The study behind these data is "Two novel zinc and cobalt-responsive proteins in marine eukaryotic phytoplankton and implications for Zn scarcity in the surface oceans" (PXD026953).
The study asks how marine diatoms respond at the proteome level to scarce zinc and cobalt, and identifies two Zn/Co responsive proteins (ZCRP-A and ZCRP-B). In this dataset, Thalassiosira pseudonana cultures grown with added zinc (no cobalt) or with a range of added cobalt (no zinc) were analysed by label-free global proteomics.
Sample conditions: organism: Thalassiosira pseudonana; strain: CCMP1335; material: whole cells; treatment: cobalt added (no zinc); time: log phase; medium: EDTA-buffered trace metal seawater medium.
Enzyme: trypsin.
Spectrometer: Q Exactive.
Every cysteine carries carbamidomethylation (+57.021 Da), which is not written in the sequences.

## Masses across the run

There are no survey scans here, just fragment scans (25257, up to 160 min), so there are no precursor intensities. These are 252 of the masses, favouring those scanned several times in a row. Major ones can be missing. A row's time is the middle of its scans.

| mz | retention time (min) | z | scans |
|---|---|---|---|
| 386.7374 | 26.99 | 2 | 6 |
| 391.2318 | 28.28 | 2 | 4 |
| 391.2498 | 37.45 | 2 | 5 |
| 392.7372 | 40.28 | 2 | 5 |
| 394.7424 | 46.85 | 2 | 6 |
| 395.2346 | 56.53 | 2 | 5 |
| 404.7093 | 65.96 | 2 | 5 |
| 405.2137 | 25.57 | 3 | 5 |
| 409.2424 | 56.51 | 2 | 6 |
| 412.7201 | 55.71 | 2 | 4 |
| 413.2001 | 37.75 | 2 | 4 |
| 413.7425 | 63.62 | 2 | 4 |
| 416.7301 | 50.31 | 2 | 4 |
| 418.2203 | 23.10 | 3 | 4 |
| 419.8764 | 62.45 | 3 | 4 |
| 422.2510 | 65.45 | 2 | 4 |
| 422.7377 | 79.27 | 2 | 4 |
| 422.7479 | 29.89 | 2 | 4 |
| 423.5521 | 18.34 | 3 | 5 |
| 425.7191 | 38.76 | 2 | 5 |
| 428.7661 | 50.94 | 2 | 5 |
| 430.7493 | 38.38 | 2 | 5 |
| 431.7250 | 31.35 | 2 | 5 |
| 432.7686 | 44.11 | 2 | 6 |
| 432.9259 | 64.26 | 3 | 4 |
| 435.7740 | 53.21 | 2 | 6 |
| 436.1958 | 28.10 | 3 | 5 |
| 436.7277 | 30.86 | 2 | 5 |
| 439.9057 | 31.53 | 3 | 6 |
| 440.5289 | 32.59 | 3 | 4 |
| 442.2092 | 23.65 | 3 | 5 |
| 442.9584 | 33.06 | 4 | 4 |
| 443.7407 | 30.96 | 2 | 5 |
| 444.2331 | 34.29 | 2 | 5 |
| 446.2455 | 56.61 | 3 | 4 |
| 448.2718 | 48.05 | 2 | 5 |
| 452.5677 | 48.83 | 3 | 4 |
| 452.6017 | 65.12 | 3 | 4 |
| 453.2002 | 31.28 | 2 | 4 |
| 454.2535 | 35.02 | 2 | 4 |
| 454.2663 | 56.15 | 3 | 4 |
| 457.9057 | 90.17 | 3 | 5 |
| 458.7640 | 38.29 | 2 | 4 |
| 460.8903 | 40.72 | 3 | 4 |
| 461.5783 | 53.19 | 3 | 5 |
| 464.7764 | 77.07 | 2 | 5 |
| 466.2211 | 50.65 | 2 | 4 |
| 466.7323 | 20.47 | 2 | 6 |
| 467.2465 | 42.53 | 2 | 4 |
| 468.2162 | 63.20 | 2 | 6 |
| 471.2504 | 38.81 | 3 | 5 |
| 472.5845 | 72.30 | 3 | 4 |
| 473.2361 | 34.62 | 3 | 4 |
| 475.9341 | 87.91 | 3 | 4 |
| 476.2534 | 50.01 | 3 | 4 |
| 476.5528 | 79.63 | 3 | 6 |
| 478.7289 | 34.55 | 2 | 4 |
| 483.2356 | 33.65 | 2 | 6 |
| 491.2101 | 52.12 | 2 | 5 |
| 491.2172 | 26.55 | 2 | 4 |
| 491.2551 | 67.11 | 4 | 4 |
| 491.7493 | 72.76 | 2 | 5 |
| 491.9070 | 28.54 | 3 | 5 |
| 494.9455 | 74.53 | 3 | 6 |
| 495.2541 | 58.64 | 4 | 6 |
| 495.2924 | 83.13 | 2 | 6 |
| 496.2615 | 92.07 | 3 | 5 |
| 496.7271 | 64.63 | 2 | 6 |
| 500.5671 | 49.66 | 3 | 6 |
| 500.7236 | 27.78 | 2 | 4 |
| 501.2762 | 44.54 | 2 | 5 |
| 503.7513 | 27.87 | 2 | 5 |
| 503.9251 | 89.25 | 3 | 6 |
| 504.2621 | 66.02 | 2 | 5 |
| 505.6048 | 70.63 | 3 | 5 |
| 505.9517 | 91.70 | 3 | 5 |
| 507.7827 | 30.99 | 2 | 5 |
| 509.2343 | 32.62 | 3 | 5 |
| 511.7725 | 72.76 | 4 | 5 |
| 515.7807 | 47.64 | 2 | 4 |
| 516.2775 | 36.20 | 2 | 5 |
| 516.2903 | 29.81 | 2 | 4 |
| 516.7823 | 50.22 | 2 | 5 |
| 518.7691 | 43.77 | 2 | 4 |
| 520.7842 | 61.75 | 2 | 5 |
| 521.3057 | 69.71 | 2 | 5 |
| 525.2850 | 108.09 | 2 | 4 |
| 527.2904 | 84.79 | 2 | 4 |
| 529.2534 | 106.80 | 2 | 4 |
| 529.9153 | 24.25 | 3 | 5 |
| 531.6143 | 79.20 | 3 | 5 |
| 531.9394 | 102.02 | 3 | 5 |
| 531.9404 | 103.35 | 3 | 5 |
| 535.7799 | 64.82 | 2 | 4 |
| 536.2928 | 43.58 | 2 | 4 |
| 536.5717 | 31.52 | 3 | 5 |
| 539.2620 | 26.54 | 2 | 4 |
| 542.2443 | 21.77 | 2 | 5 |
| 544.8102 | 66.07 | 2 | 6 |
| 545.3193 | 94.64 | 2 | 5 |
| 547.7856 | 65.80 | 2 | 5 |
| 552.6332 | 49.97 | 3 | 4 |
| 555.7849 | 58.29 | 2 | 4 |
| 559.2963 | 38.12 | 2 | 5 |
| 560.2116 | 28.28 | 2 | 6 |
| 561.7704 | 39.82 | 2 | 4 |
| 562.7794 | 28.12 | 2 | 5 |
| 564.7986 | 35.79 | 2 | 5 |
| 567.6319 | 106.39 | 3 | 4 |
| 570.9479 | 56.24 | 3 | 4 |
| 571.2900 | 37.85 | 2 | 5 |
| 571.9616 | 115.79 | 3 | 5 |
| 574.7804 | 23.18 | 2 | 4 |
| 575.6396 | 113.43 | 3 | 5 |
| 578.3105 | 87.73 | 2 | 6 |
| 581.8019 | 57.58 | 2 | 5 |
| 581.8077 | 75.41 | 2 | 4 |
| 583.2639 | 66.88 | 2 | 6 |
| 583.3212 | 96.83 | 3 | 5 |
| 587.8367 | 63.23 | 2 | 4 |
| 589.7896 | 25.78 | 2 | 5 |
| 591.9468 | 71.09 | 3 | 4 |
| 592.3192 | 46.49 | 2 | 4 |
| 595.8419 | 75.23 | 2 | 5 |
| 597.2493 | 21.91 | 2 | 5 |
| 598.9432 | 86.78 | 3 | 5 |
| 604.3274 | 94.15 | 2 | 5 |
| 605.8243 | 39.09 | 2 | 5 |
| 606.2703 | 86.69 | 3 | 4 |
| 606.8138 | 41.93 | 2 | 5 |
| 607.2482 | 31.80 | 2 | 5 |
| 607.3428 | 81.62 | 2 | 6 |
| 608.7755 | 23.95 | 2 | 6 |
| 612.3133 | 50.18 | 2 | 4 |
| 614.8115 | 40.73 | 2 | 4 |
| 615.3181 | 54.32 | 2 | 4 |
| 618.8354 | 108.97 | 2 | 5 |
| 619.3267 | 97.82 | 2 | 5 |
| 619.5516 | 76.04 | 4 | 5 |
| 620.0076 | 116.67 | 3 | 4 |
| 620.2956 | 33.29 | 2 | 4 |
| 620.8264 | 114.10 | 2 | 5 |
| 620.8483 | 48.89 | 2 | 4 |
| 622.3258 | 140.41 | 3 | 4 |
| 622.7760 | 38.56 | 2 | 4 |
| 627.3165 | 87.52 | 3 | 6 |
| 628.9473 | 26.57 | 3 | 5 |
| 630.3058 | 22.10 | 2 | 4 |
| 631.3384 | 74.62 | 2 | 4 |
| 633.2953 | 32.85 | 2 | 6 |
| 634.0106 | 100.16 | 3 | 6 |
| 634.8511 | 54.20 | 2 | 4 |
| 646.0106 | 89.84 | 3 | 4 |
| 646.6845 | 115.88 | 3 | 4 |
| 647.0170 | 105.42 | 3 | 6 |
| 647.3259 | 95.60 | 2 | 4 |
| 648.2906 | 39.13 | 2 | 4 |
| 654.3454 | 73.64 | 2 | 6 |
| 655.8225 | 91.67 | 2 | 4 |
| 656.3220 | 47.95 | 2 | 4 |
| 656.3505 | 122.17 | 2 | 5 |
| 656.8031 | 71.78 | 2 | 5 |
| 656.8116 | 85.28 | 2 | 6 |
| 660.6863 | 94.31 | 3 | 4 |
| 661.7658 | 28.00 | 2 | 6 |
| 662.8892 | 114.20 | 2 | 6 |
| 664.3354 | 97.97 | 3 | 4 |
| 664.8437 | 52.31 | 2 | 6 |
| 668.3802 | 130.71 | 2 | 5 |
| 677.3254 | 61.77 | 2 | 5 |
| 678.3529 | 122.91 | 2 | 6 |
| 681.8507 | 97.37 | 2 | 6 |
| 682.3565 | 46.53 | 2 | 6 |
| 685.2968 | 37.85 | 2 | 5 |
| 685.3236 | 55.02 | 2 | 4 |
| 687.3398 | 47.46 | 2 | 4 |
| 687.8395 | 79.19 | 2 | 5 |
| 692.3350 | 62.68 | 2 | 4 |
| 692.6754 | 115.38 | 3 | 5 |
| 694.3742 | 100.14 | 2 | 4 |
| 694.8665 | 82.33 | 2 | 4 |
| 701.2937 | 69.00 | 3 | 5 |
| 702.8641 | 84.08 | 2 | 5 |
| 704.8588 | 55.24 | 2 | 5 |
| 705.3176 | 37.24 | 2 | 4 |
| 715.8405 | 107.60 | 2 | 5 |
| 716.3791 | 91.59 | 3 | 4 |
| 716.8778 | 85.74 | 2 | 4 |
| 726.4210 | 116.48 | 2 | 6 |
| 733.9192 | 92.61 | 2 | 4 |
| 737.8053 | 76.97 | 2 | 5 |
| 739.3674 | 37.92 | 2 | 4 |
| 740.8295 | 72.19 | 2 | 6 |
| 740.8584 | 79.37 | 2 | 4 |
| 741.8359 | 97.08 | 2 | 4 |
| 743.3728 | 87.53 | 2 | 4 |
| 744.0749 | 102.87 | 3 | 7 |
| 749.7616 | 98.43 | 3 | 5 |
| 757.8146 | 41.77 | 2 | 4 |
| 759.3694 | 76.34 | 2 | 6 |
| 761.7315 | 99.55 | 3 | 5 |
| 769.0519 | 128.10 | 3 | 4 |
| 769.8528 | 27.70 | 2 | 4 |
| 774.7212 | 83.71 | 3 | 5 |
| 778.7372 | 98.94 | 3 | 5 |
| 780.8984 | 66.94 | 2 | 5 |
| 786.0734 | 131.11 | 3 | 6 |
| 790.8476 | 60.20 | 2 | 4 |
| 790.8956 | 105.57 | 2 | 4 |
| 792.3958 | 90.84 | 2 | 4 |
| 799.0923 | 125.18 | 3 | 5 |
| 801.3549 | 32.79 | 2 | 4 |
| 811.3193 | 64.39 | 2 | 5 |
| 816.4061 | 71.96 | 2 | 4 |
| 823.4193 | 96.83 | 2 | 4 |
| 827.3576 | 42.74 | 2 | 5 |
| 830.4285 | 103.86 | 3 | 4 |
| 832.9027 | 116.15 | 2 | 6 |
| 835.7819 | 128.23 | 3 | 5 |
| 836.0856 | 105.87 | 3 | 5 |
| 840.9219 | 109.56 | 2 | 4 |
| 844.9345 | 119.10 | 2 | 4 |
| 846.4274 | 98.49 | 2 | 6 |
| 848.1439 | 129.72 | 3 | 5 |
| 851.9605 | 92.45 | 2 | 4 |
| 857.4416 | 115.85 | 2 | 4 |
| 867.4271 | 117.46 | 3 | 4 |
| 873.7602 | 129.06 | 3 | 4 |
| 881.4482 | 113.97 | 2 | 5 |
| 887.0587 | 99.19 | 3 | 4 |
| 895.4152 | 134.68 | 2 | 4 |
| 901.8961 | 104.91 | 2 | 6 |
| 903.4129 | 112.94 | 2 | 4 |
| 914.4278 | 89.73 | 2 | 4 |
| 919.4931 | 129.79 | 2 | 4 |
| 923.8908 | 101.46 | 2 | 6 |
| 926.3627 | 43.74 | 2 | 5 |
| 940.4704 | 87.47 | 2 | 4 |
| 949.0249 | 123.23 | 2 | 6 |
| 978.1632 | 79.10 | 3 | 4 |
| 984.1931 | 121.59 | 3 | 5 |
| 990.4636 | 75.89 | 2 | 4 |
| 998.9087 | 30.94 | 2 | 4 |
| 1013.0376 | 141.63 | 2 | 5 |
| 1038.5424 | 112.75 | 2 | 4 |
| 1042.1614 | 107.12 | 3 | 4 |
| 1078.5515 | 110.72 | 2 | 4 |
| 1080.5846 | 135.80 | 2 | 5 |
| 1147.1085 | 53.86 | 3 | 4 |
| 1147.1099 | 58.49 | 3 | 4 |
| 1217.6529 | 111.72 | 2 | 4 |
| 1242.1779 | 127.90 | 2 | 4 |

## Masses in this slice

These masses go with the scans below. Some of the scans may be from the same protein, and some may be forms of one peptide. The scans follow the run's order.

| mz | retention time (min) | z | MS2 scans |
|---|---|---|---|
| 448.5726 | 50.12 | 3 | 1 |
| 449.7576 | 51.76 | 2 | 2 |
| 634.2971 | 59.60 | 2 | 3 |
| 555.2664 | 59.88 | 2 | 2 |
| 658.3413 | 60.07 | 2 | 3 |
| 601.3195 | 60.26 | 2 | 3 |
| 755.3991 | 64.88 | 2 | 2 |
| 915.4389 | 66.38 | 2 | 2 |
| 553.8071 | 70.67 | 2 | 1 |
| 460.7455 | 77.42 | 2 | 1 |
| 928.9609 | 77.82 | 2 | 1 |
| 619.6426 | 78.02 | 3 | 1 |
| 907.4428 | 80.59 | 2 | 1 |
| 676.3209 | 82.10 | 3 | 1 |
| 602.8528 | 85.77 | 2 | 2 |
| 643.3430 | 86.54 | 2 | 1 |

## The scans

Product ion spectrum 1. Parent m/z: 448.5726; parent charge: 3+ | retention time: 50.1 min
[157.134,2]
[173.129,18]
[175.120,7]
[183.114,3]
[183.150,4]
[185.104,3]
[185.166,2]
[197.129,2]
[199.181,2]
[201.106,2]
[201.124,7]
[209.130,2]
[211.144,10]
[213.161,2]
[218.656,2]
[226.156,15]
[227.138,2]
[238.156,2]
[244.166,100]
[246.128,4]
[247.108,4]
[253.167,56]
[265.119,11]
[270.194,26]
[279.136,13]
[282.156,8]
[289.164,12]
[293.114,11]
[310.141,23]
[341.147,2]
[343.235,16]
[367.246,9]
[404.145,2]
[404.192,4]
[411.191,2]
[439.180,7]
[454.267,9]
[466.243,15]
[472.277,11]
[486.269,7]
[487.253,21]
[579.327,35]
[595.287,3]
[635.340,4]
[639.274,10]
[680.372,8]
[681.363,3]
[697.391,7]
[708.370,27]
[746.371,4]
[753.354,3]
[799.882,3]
Rank 1: IRPPDEYEVPK picked at isotope +1
ID confidence: 0.99
Protein: NAD(P) transhydrogenase, mitochondrial (THAPSDRAFT_33859, B8C1J0, Thalassiosira pseudonana)
Marked peaks:
b3-18^2	175.120
int. VP	197.129
y2-18	226.156
y2-17	227.138
y2	244.166
b2-17	253.167
int. EY-28	265.119
b2	270.194
int. EY	293.114
int. PPD	310.141
y3	343.235
b3	367.246
int. PPDE	439.180
y4-18	454.267
int. RPPD	466.243
y4	472.277
b5	579.327
y5	635.340
a6	680.372
b6	708.370
y6-18	746.371

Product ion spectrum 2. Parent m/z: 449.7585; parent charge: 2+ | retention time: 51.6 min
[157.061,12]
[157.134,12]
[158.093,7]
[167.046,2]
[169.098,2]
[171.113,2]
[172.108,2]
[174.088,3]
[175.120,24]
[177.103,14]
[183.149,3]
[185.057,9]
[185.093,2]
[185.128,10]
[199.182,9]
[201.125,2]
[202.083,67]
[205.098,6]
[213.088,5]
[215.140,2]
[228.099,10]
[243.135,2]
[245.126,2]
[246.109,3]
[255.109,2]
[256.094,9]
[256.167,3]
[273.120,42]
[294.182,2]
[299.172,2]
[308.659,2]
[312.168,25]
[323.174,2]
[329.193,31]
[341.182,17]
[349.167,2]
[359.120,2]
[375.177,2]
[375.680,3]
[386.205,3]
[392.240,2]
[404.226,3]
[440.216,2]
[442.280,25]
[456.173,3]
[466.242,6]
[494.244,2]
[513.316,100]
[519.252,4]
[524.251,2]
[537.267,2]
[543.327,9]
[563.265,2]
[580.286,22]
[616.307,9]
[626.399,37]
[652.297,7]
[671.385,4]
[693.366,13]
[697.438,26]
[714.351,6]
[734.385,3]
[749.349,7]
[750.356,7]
Rank 1: SNALALPGR
ID confidence: 0.99
Protein: NAD(P) transhydrogenase, mitochondrial (THAPSDRAFT_33859, B8C1J0, Thalassiosira pseudonana)
Marked peaks:
int. AL-28	157.134
y1-17	158.093
a2	174.088
y1	175.120
b2-17	185.057
int. AL	185.128
b2	202.083
a3	245.126
b3-18	255.109
b3-17	256.094
int. ALA	256.167
b3	273.120
int. NAL	299.172
y3-17	312.168
y3	329.193
b4	386.205
b5-17	440.216
y4	442.280
y5	513.316
y6	626.399
y7	697.438

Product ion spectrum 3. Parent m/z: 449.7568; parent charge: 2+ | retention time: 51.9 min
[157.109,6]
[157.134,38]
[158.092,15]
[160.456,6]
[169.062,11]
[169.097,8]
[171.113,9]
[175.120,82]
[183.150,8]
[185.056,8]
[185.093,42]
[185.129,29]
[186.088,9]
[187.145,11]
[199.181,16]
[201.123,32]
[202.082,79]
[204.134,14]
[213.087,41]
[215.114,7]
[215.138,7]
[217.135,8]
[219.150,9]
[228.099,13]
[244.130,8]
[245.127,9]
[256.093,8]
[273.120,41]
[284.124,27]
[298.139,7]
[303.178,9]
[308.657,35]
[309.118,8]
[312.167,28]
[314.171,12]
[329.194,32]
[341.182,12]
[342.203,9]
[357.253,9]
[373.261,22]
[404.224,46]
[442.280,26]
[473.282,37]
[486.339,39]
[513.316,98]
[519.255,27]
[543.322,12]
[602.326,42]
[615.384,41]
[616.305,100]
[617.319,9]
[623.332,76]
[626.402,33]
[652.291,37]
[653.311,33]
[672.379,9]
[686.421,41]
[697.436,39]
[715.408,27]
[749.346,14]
The same precursor as scan 2 and at about the same time. The peaks in common include scan 2's b2, b3, y1, y3, y4, y5, y6 and y7.
Rank 1: SNALALPGR
ID confidence: 0.99
Protein: NAD(P) transhydrogenase, mitochondrial (THAPSDRAFT_33859, B8C1J0, Thalassiosira pseudonana)
Marked peaks:
y1-18	157.109
y1-17	158.092
y1	175.120
b2-17	185.056
b2	202.082
y2-17	215.114
a3	245.127
b3-17	256.093
b3	273.120
y3-17	312.167
y3	329.194
y4	442.280
y5	513.316
y6	626.402
y7	697.436

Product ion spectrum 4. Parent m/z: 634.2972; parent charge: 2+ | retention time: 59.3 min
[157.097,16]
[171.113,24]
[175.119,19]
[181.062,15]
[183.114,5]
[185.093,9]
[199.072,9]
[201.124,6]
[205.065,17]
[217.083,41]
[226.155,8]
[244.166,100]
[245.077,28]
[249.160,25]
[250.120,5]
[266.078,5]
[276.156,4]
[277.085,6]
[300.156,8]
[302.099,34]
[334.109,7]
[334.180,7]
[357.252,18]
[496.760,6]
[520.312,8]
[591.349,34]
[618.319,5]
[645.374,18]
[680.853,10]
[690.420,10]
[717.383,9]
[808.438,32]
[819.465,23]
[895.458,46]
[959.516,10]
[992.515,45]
Rank 1: DEGM(+15.99)EVAYLPK
ID confidence: 0.99
Protein: Uncharacterized protein (THAPSDRAFT_6580, B8C4Q7, Thalassiosira pseudonana)
Marked peaks:
int. VA	171.113
int. GM(+15.99)	205.065
a2	217.083
y2-18	226.155
y2	244.166
b2	245.077
int. M(+15.99)E	277.085
int. EVA	300.156
b3	302.099
int. EGM(+15.99)	334.109
int. VAY	334.180
y3	357.252
y4	520.312
y5	591.349
y6	690.420
y7	819.465
y9-64	959.516

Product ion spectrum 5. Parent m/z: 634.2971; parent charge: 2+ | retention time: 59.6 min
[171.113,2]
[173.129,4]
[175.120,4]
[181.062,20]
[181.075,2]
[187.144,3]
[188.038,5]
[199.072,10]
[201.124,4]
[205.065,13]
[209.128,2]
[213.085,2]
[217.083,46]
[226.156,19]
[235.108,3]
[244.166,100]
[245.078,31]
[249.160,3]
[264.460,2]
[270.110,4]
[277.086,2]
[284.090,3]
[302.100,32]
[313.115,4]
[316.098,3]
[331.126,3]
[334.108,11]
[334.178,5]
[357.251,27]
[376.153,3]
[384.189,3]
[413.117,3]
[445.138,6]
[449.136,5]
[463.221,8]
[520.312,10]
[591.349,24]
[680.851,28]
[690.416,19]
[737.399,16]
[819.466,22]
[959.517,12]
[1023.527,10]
Same precursor as scan 4 and at about the same time. Recurring here: scan 4's b2, b3, y2, y3, y4, y5, y6 and y7.
Rank 1: DEGM(+15.99)EVAYLPK
ID confidence: 0.99
Protein: Uncharacterized protein (THAPSDRAFT_6580, B8C4Q7, Thalassiosira pseudonana)
Marked peaks:
int. VA	171.113
int. GM(+15.99)	205.065
a2	217.083
y2-18	226.156
int. AY	235.108
y2	244.166
b2	245.078
int. M(+15.99)E	277.086
b3-18	284.090
b3	302.100
int. EGM(+15.99)-18	316.098
int. EGM(+15.99)	334.108
int. VAY	334.178
y3	357.251
int. M(+15.99)EV	376.153
b4	449.136
int. EVAY	463.221
y4	520.312
y5	591.349
y6	690.416
y7	819.466
y9-64	959.517
y9	1023.527

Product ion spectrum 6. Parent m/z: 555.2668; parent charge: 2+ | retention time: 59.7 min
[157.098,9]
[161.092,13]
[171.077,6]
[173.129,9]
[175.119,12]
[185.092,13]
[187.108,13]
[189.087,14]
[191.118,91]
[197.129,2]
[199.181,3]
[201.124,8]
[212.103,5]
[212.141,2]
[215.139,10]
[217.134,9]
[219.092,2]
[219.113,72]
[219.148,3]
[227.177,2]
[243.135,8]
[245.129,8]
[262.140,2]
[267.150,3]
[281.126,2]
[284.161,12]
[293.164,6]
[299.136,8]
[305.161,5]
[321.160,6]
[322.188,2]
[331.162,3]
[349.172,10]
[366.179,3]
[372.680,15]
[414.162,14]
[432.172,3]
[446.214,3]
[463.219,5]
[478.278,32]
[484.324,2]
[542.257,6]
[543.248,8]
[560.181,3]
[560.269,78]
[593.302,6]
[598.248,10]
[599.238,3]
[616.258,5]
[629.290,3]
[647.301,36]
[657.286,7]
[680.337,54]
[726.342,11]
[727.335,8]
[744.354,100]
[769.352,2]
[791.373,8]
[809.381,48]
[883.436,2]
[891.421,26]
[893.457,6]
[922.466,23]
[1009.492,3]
Rank 1: AFFPSPNSDK
ID confidence: 0.99
Protein: Uncharacterized protein (THAPSDRAFT_6580, B8C4Q7, Thalassiosira pseudonana)
Marked peaks:
int. PS-28	157.098
int. PS	185.092
a2	191.118
int. PN	212.103
int. FP-28	217.134
b2	219.113
int. FP	245.129
y2	262.140
int. SPN-18	281.126
int. SPN	299.136
y3-18	331.162
y3	349.172
b3	366.179
y7^2	372.680
int. PNSD	414.162
y8^2	446.214
y4	463.219
y5-18	542.257
y5	560.269
int. PSPNSD	598.248
y6-18	629.290
y6	647.301
y7-18	726.342
y7	744.354
y8	891.421

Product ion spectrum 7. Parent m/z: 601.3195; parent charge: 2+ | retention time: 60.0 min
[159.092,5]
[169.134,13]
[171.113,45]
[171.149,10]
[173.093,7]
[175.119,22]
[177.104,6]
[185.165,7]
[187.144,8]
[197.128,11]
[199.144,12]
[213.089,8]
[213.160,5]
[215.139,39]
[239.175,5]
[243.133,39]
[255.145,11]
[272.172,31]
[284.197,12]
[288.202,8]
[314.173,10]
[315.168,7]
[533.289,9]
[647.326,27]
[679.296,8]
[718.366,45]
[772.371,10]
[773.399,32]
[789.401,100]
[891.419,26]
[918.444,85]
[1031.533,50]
Rank 1: AVIEAANNFPR
ID confidence: 0.99
Protein: NAD(P) transhydrogenase, mitochondrial (THAPSDRAFT_33859, B8C1J0, Thalassiosira pseudonana)
Marked peaks:
b2	171.113
y1	175.119
int. VI-28	185.165
int. VI	213.160
int. IE-28	215.139
int. IE	243.133
y2-17	255.145
y2	272.172
b3	284.197
int. IEA	314.173
y4	533.289
y5	647.326
y6	718.366
y7-17	772.371
y7	789.401
y8	918.444
y9	1031.533

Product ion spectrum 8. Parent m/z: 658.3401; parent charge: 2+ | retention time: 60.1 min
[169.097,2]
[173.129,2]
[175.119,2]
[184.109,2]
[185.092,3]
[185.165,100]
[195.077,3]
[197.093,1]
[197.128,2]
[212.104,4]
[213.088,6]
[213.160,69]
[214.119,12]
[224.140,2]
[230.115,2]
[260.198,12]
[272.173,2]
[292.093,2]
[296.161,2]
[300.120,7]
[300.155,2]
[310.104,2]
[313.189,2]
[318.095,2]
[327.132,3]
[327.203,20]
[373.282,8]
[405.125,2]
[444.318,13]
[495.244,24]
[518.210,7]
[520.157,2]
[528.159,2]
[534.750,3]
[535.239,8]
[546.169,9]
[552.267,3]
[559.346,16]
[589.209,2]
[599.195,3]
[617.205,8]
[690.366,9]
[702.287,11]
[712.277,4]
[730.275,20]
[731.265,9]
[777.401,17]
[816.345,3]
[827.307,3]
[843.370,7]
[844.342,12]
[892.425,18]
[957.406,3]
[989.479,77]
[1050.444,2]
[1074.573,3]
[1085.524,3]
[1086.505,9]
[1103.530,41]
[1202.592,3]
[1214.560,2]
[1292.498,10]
Rank 1: unassigned

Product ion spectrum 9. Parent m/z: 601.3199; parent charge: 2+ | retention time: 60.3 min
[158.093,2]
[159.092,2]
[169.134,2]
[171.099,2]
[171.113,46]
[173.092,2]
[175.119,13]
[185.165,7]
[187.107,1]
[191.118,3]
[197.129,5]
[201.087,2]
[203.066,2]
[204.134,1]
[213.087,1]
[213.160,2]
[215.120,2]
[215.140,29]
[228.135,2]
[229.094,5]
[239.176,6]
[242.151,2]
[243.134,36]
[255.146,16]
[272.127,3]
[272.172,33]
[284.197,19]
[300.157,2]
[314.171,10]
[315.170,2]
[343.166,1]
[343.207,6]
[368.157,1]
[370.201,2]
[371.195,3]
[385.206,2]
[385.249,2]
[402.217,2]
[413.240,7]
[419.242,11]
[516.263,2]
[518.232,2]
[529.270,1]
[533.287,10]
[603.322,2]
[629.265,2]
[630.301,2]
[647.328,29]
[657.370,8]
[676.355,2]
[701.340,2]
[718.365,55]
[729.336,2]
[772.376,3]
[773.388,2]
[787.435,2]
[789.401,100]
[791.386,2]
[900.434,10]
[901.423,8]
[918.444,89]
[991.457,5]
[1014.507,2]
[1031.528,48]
The same precursor as scan 7 and at about the same time. The peaks in common include scan 7's y1, y2, y4, y5, y6, y7, y8 and y9.
Rank 1: AVIEAANNFPR
ID confidence: 0.99
Protein: NAD(P) transhydrogenase, mitochondrial (THAPSDRAFT_33859, B8C1J0, Thalassiosira pseudonana)
Marked peaks:
y1-17	158.093
b2	171.113
int. EA-28	173.092
y1	175.119
int. VI-28	185.165
int. EA	201.087
int. VI	213.160
int. IE-28	215.140
int. NN	229.094
int. IE	243.134
y2-17	255.146
int. EAA	272.127
y2	272.172
b3	284.197
int. IEA	314.171
int. IEAA	385.206
y3-17	402.217
b4	413.240
y3	419.242
y9^2	516.263
y4	533.287
y5-17	630.301
y5	647.328
y6-17	701.340
y6	718.365
y7-17	772.376
y7	789.401
y8-18	900.434
y8-17	901.423
y8	918.444
y9-17	1014.507
y9	1031.528

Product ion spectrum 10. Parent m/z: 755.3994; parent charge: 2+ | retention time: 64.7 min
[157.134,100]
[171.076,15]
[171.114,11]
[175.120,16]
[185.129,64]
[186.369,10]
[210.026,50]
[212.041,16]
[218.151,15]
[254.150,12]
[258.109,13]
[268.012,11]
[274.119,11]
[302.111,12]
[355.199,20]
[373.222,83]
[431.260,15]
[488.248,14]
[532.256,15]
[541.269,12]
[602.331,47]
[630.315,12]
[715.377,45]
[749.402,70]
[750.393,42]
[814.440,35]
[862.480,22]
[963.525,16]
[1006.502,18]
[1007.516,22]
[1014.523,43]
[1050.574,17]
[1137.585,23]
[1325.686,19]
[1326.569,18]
Rank 1: LASTSSTLFGNNVAK
ID confidence: 0.99
Protein: NAD(P) transhydrogenase, mitochondrial (THAPSDRAFT_33859, B8C1J0, Thalassiosira pseudonana)
Marked peaks:
a2	157.134
int. VA	171.114
b2	185.129
y2	218.151
b3-18	254.150
b4-18	355.199
y4	431.260
y6	602.331
b7-18	630.315
y7	749.402
y8	862.480
y9	963.525
y10	1050.574
y11	1137.585
y13	1325.686

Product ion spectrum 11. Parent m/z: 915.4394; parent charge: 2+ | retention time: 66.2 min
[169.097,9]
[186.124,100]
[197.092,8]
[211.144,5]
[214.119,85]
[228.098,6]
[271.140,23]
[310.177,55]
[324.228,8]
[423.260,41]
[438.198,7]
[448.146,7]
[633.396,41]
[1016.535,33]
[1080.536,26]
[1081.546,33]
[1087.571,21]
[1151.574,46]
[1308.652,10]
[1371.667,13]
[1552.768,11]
Rank 1: NVGSTGYAGM(+15.99)ENPILYK
ID confidence: 0.99
Protein: NAD(P) transhydrogenase, mitochondrial (THAPSDRAFT_33859, B8C1J0, Thalassiosira pseudonana)
Marked peaks:
a2	186.124
b2-17	197.092
int. PI	211.144
b2	214.119
b3	271.140
y2	310.177
int. PIL	324.228
y3	423.260
int. GM(+15.99)EN	448.146
y5	633.396
y9-64	1016.535
y9	1080.536
y9 M+1	1081.546
y10-64	1087.571
y10	1151.574
y12	1371.667
y15-64	1552.768

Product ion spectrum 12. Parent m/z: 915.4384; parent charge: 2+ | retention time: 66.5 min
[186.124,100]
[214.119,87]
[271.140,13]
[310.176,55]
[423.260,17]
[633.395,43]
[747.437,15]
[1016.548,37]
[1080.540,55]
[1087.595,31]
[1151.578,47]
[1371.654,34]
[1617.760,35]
The same precursor as scan 11 and at about the same time. Recurring here: scan 11's b2, b3, y2, y3, y5, y9, y10 and y12.
Rank 1: NVGSTGYAGM(+15.99)ENPILYK
ID confidence: 0.99
Protein: NAD(P) transhydrogenase, mitochondrial (THAPSDRAFT_33859, B8C1J0, Thalassiosira pseudonana)
Marked peaks:
a2	186.124
b2	214.119
b3	271.140
y2	310.176
y3	423.260
y5	633.395
y6	747.437
y9	1080.540
y10	1151.578
y12	1371.654

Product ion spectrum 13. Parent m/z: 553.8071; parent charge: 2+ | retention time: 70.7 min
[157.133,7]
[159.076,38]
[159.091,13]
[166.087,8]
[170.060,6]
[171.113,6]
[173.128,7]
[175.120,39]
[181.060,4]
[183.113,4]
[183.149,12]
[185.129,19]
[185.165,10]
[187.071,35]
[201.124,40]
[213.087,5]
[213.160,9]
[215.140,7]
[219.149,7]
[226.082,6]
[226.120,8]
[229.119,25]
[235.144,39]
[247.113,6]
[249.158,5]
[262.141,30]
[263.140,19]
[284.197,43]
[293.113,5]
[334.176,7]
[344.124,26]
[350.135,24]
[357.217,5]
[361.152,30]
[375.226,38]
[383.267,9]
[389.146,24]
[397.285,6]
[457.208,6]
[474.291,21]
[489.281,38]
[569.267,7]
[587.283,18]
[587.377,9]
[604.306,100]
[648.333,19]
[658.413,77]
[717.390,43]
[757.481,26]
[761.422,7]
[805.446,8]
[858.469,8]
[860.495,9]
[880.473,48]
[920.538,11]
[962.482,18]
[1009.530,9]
Rank 1: GEYVAIVIDK
ID confidence: 0.99
Protein: Uncharacterized protein (THAPSDRAFT_6580, B8C4Q7, Thalassiosira pseudonana)
Marked peaks:
a2	159.076
b2	187.071
y2	262.141
int. VAI	284.197
int. YVA	334.176
b3	350.135
y3-18	357.217
y3	375.226
int. VAIV	383.267
y4	474.291
y5	587.377
y6	658.413
y7	757.481
y8	920.538

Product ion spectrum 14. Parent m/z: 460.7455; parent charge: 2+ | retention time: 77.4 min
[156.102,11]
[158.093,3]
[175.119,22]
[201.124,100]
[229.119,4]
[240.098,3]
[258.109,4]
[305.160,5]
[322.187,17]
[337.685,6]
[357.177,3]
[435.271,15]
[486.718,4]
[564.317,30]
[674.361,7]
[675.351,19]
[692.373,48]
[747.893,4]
Rank 1: DIQEIFR
ID confidence: 0.98
Protein: RNA helicase (THAPSDRAFT_269556, B8LBP2, Thalassiosira pseudonana)
Marked peaks:
y1-17	158.093
y1	175.119
a2	201.124
b2	229.119
int. QE-18	240.098
int. QE	258.109
y2-17	305.160
y2	322.187
y5-18^2	337.685
b3	357.177
y3	435.271
y4	564.317
y5-18	674.361
y5-17	675.351
y5	692.373

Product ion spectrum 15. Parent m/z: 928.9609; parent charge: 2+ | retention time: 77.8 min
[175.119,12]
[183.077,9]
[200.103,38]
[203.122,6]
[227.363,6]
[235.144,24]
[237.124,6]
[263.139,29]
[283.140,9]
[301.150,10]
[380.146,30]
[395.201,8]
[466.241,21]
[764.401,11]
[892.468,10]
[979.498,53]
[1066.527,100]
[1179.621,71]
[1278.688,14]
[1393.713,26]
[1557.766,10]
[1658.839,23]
Rank 1: AQTYDVLSSQANIAGYR
ID confidence: 0.99
Protein: NAD(P) transhydrogenase, mitochondrial (THAPSDRAFT_33859, B8C1J0, Thalassiosira pseudonana)
Marked peaks:
y1	175.119
b2-17	183.077
b2	200.103
b3-18	283.140
b3	301.150
int. TYD	380.146
y3	395.201
y4	466.241
y7	764.401
y8	892.468
y9	979.498
y10	1066.527
y11	1179.621
y12	1278.688
y13	1393.713

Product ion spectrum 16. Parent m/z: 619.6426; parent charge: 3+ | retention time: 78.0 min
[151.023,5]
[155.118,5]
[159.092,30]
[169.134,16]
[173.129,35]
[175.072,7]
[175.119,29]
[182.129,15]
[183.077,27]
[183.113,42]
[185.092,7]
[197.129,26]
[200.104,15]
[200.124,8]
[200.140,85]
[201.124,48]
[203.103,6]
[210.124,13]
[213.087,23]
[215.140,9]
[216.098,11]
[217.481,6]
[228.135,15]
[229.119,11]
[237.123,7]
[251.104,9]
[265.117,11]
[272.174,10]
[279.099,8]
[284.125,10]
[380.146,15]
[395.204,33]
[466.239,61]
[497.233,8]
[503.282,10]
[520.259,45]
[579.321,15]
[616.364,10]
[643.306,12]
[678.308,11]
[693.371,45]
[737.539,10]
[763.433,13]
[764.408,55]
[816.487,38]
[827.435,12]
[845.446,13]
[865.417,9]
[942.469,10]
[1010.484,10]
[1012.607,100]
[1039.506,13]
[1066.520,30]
The same neutral mass as scan 15, in a different charge state and at about the same time. Recurring here: scan 15's b2, y1, y3, y4, y7 and y10.
Rank 1: AQTYDVLSSQANIAGYR
ID confidence: 0.99
Protein: NAD(P) transhydrogenase, mitochondrial (THAPSDRAFT_33859, B8C1J0, Thalassiosira pseudonana)
Marked peaks:
y1	175.119
b2-17	183.077
b2	200.104
b3-17	284.125
int. TYD	380.146
y3	395.204
y4	466.239
y5	579.321
b6	678.308
y6	693.371
y7	764.408
y10	1066.520

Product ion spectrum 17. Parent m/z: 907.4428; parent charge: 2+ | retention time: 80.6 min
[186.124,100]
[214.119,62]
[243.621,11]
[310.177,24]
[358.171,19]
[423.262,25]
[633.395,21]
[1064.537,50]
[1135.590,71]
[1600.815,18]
Compared with scan 12, this peptide measures about 15.99 Da lighter. Recurring here: scan 12's b2, y2, y3 and y5. Shifted by that mass: that scan's y9 to 1064.537, y10 to 1135.590.
Rank 1: NVGSTGYAGMENPILYK
ID confidence: 0.90
Protein: NAD(P) transhydrogenase, mitochondrial (THAPSDRAFT_33859, B8C1J0, Thalassiosira pseudonana)
Marked peaks:
a2	186.124
b2	214.119
y2	310.177
b4	358.171
y3	423.262
y5	633.395
y9	1064.537
y10	1135.590

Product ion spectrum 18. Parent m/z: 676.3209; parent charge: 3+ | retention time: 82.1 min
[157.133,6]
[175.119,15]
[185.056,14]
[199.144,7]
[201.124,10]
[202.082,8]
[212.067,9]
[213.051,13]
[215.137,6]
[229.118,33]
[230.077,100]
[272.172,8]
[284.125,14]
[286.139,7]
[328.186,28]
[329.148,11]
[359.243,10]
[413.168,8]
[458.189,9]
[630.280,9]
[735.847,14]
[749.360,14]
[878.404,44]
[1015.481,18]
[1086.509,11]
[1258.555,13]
Rank 1: DNVEVVLGDAHETCEALR
ID confidence: 0.99
Protein: NAD(P) transhydrogenase, mitochondrial (THAPSDRAFT_33859, B8C1J0, Thalassiosira pseudonana)
Marked peaks:
y1	175.119
int. VV	199.144
int. VE-28	201.124
a2	202.082
b2-18	212.067
b2-17	213.051
int. VE	229.118
b2	230.077
int. LGD	286.139
int. VEV	328.186
b3	329.148
y3	359.243
b4	458.189
y13^2	735.847
y6	749.360
y7	878.404
y8	1015.481
y9	1086.509
y11	1258.555

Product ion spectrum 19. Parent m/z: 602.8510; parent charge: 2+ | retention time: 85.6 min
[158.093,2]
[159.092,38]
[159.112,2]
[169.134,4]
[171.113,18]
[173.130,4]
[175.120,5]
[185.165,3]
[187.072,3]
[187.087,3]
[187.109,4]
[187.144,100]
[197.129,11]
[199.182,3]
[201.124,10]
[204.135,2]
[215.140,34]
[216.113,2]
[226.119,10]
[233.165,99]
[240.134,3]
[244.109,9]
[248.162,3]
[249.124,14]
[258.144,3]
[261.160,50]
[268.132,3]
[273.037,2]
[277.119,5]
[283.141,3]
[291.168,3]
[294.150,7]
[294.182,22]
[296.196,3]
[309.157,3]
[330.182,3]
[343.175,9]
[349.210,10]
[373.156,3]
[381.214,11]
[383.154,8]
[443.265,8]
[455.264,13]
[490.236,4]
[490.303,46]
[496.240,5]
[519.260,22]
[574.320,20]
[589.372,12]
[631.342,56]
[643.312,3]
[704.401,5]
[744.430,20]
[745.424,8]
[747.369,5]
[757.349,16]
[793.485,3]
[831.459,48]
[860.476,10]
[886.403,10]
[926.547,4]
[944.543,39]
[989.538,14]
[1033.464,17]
Rank 1: FLLSIGPQTTK
ID confidence: 0.90
Alternatives: FILSIGPQTTK (0.05)
Protein: NAD(P) transhydrogenase, mitochondrial (THAPSDRAFT_33859, B8C1J0, Thalassiosira pseudonana)
Marked peaks (first sequence):
a2	233.165
int. SIG-18	240.134
y2	248.162
int. SIG	258.144
b2	261.160
int. GPQ	283.141
y3	349.210
b4-18	443.265
y5	574.320
y6	631.342
y7	744.430
y8	831.459
y9	944.543
Likely interfering peptide: TLEGVDVPVFK (2+, m/z 602.33): b2 215.140, y2 294.182, y4 490.303, y5 589.372, y6 704.401, y9 989.538

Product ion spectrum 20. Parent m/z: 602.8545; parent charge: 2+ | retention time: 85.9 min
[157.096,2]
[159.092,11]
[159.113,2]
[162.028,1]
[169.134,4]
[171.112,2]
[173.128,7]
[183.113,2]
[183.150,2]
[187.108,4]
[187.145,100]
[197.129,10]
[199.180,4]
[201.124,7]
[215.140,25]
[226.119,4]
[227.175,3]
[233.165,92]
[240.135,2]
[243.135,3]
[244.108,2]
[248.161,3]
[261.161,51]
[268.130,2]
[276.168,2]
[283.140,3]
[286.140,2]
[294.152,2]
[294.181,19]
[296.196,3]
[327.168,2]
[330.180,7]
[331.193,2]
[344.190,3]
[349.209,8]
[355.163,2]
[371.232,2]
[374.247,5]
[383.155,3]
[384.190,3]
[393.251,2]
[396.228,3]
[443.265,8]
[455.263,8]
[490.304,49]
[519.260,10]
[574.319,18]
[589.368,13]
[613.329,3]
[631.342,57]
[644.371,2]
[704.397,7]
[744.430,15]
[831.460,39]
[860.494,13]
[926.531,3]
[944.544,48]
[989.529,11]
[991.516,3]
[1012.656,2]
The same precursor as scan 19 and at about the same time. Recurring here: that scan's b2, y2, y3, y5, y6, y7, y8 and y9.
Rank 1: FLLSIGPQTTK
ID confidence: 0.85
Alternatives: FILSIGPQTTK (0.05)
Protein: NAD(P) transhydrogenase, mitochondrial (THAPSDRAFT_33859, B8C1J0, Thalassiosira pseudonana)
Marked peaks (first sequence):
int. IG	171.112
int. LS-28	173.128
int. LS-18	183.113
int. LL-28	199.180
int. LS	201.124
int. PQ	226.119
int. LL	227.175
a2	233.165
y2	248.161
b2	261.161
int. GPQ	283.140
int. PQT	327.168
y3	349.209
int. LSIG	371.232
b3	374.247
int. GPQT	384.190
int. IGPQ	396.228
b4-18	443.265
y5	574.319
y6-18	613.329
y6	631.342
y7	744.430
y8	831.460
y9-18	926.531
y9	944.544
Likely interfering peptide: TLEGVDVPVFK (2+, m/z 602.33): b2 215.140, y2 294.181, y3 393.251, y4 490.304, y5 589.368, y6 704.397, y8 860.494, y9 989.529

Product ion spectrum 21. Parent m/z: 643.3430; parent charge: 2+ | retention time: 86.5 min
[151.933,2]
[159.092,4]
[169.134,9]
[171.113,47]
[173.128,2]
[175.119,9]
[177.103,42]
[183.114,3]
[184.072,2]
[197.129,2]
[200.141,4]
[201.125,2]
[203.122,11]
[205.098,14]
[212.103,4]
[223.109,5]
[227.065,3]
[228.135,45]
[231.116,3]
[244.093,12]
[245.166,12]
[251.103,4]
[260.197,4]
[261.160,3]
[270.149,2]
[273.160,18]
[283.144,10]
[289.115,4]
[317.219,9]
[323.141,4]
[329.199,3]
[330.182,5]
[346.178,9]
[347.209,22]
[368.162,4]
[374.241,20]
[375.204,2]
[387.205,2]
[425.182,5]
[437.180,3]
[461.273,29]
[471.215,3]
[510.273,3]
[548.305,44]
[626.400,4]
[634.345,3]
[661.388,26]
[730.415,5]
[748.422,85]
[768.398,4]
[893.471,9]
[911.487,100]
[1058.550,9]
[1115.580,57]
Rank 1: GIGFYSLSSGGIK
ID confidence: 0.99
Protein: Uncharacterized protein (THAPSDRAFT_6580, B8C4Q7, Thalassiosira pseudonana)
Marked peaks:
b2	171.113
int. SL-28	173.128
int. GF-28	177.103
int. SL-18	183.114
a3	200.141
int. SL	201.125
int. GF	205.098
int. YS-28	223.109
b3	228.135
int. YS	251.103
y2	260.197
int. SSGG	289.115
y3	317.219
a4	347.209
int. GFY	368.162
y4	374.241
b4	375.204
y5	461.273
y6	548.305
prec-18^2	634.345
y7	661.388
y8-18	730.415
y8	748.422
y9-18	893.471
y9	911.487
y10	1058.550
y11	1115.580

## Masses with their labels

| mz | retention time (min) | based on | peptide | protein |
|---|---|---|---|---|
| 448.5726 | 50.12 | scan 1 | IRPPDEYEVPK picked at isotope +1 | NAD(P) transhydrogenase, mitochondrial (B8C1J0) |
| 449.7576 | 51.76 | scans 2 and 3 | SNALALPGR | NAD(P) transhydrogenase, mitochondrial (B8C1J0) |
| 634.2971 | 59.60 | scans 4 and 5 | DEGM(+15.99)EVAYLPK | Uncharacterized protein (B8C4Q7) |
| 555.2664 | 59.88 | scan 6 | AFFPSPNSDK | Uncharacterized protein (B8C4Q7) |
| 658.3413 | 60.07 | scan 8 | unassigned | - |
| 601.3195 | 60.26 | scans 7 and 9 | AVIEAANNFPR | NAD(P) transhydrogenase, mitochondrial (B8C1J0) |
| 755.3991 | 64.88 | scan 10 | LASTSSTLFGNNVAK | NAD(P) transhydrogenase, mitochondrial (B8C1J0) |
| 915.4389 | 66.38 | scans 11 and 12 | NVGSTGYAGM(+15.99)ENPILYK | NAD(P) transhydrogenase, mitochondrial (B8C1J0) |
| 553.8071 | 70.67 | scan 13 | GEYVAIVIDK | Uncharacterized protein (B8C4Q7) |
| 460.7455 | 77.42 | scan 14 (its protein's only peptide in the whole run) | DIQEIFR | RNA helicase (B8LBP2) (rests on one peptide) |
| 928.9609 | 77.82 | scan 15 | AQTYDVLSSQANIAGYR | NAD(P) transhydrogenase, mitochondrial (B8C1J0) |
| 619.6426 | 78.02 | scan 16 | AQTYDVLSSQANIAGYR | NAD(P) transhydrogenase, mitochondrial (B8C1J0) |
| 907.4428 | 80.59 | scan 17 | NVGSTGYAGMENPILYK | NAD(P) transhydrogenase, mitochondrial (B8C1J0) |
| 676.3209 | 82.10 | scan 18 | DNVEVVLGDAHETCEALR | NAD(P) transhydrogenase, mitochondrial (B8C1J0) |
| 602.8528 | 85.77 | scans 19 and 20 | FLLSIGPQTTK | NAD(P) transhydrogenase, mitochondrial (B8C1J0) |
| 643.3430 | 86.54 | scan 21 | GIGFYSLSSGGIK | Uncharacterized protein (B8C4Q7) |

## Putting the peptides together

- Scans 1, 2, 3, 7, 9, 10, 11, 12, 15, 16, 17, 18, 19 and 20: 8 peptides of NAD(P) transhydrogenase, mitochondrial (THAPSDRAFT_33859, B8C1J0, Thalassiosira pseudonana). These scans cover residues 80-90, 132-159, 327-352, 723-731 and 1010-1044 of its 1047 residues.
- Scans 4, 5, 6, 13 and 21: 4 peptides of Uncharacterized protein (THAPSDRAFT_6580, B8C4Q7, Thalassiosira pseudonana). These scans cover residues 232-262 and 270-282 of its 327 residues.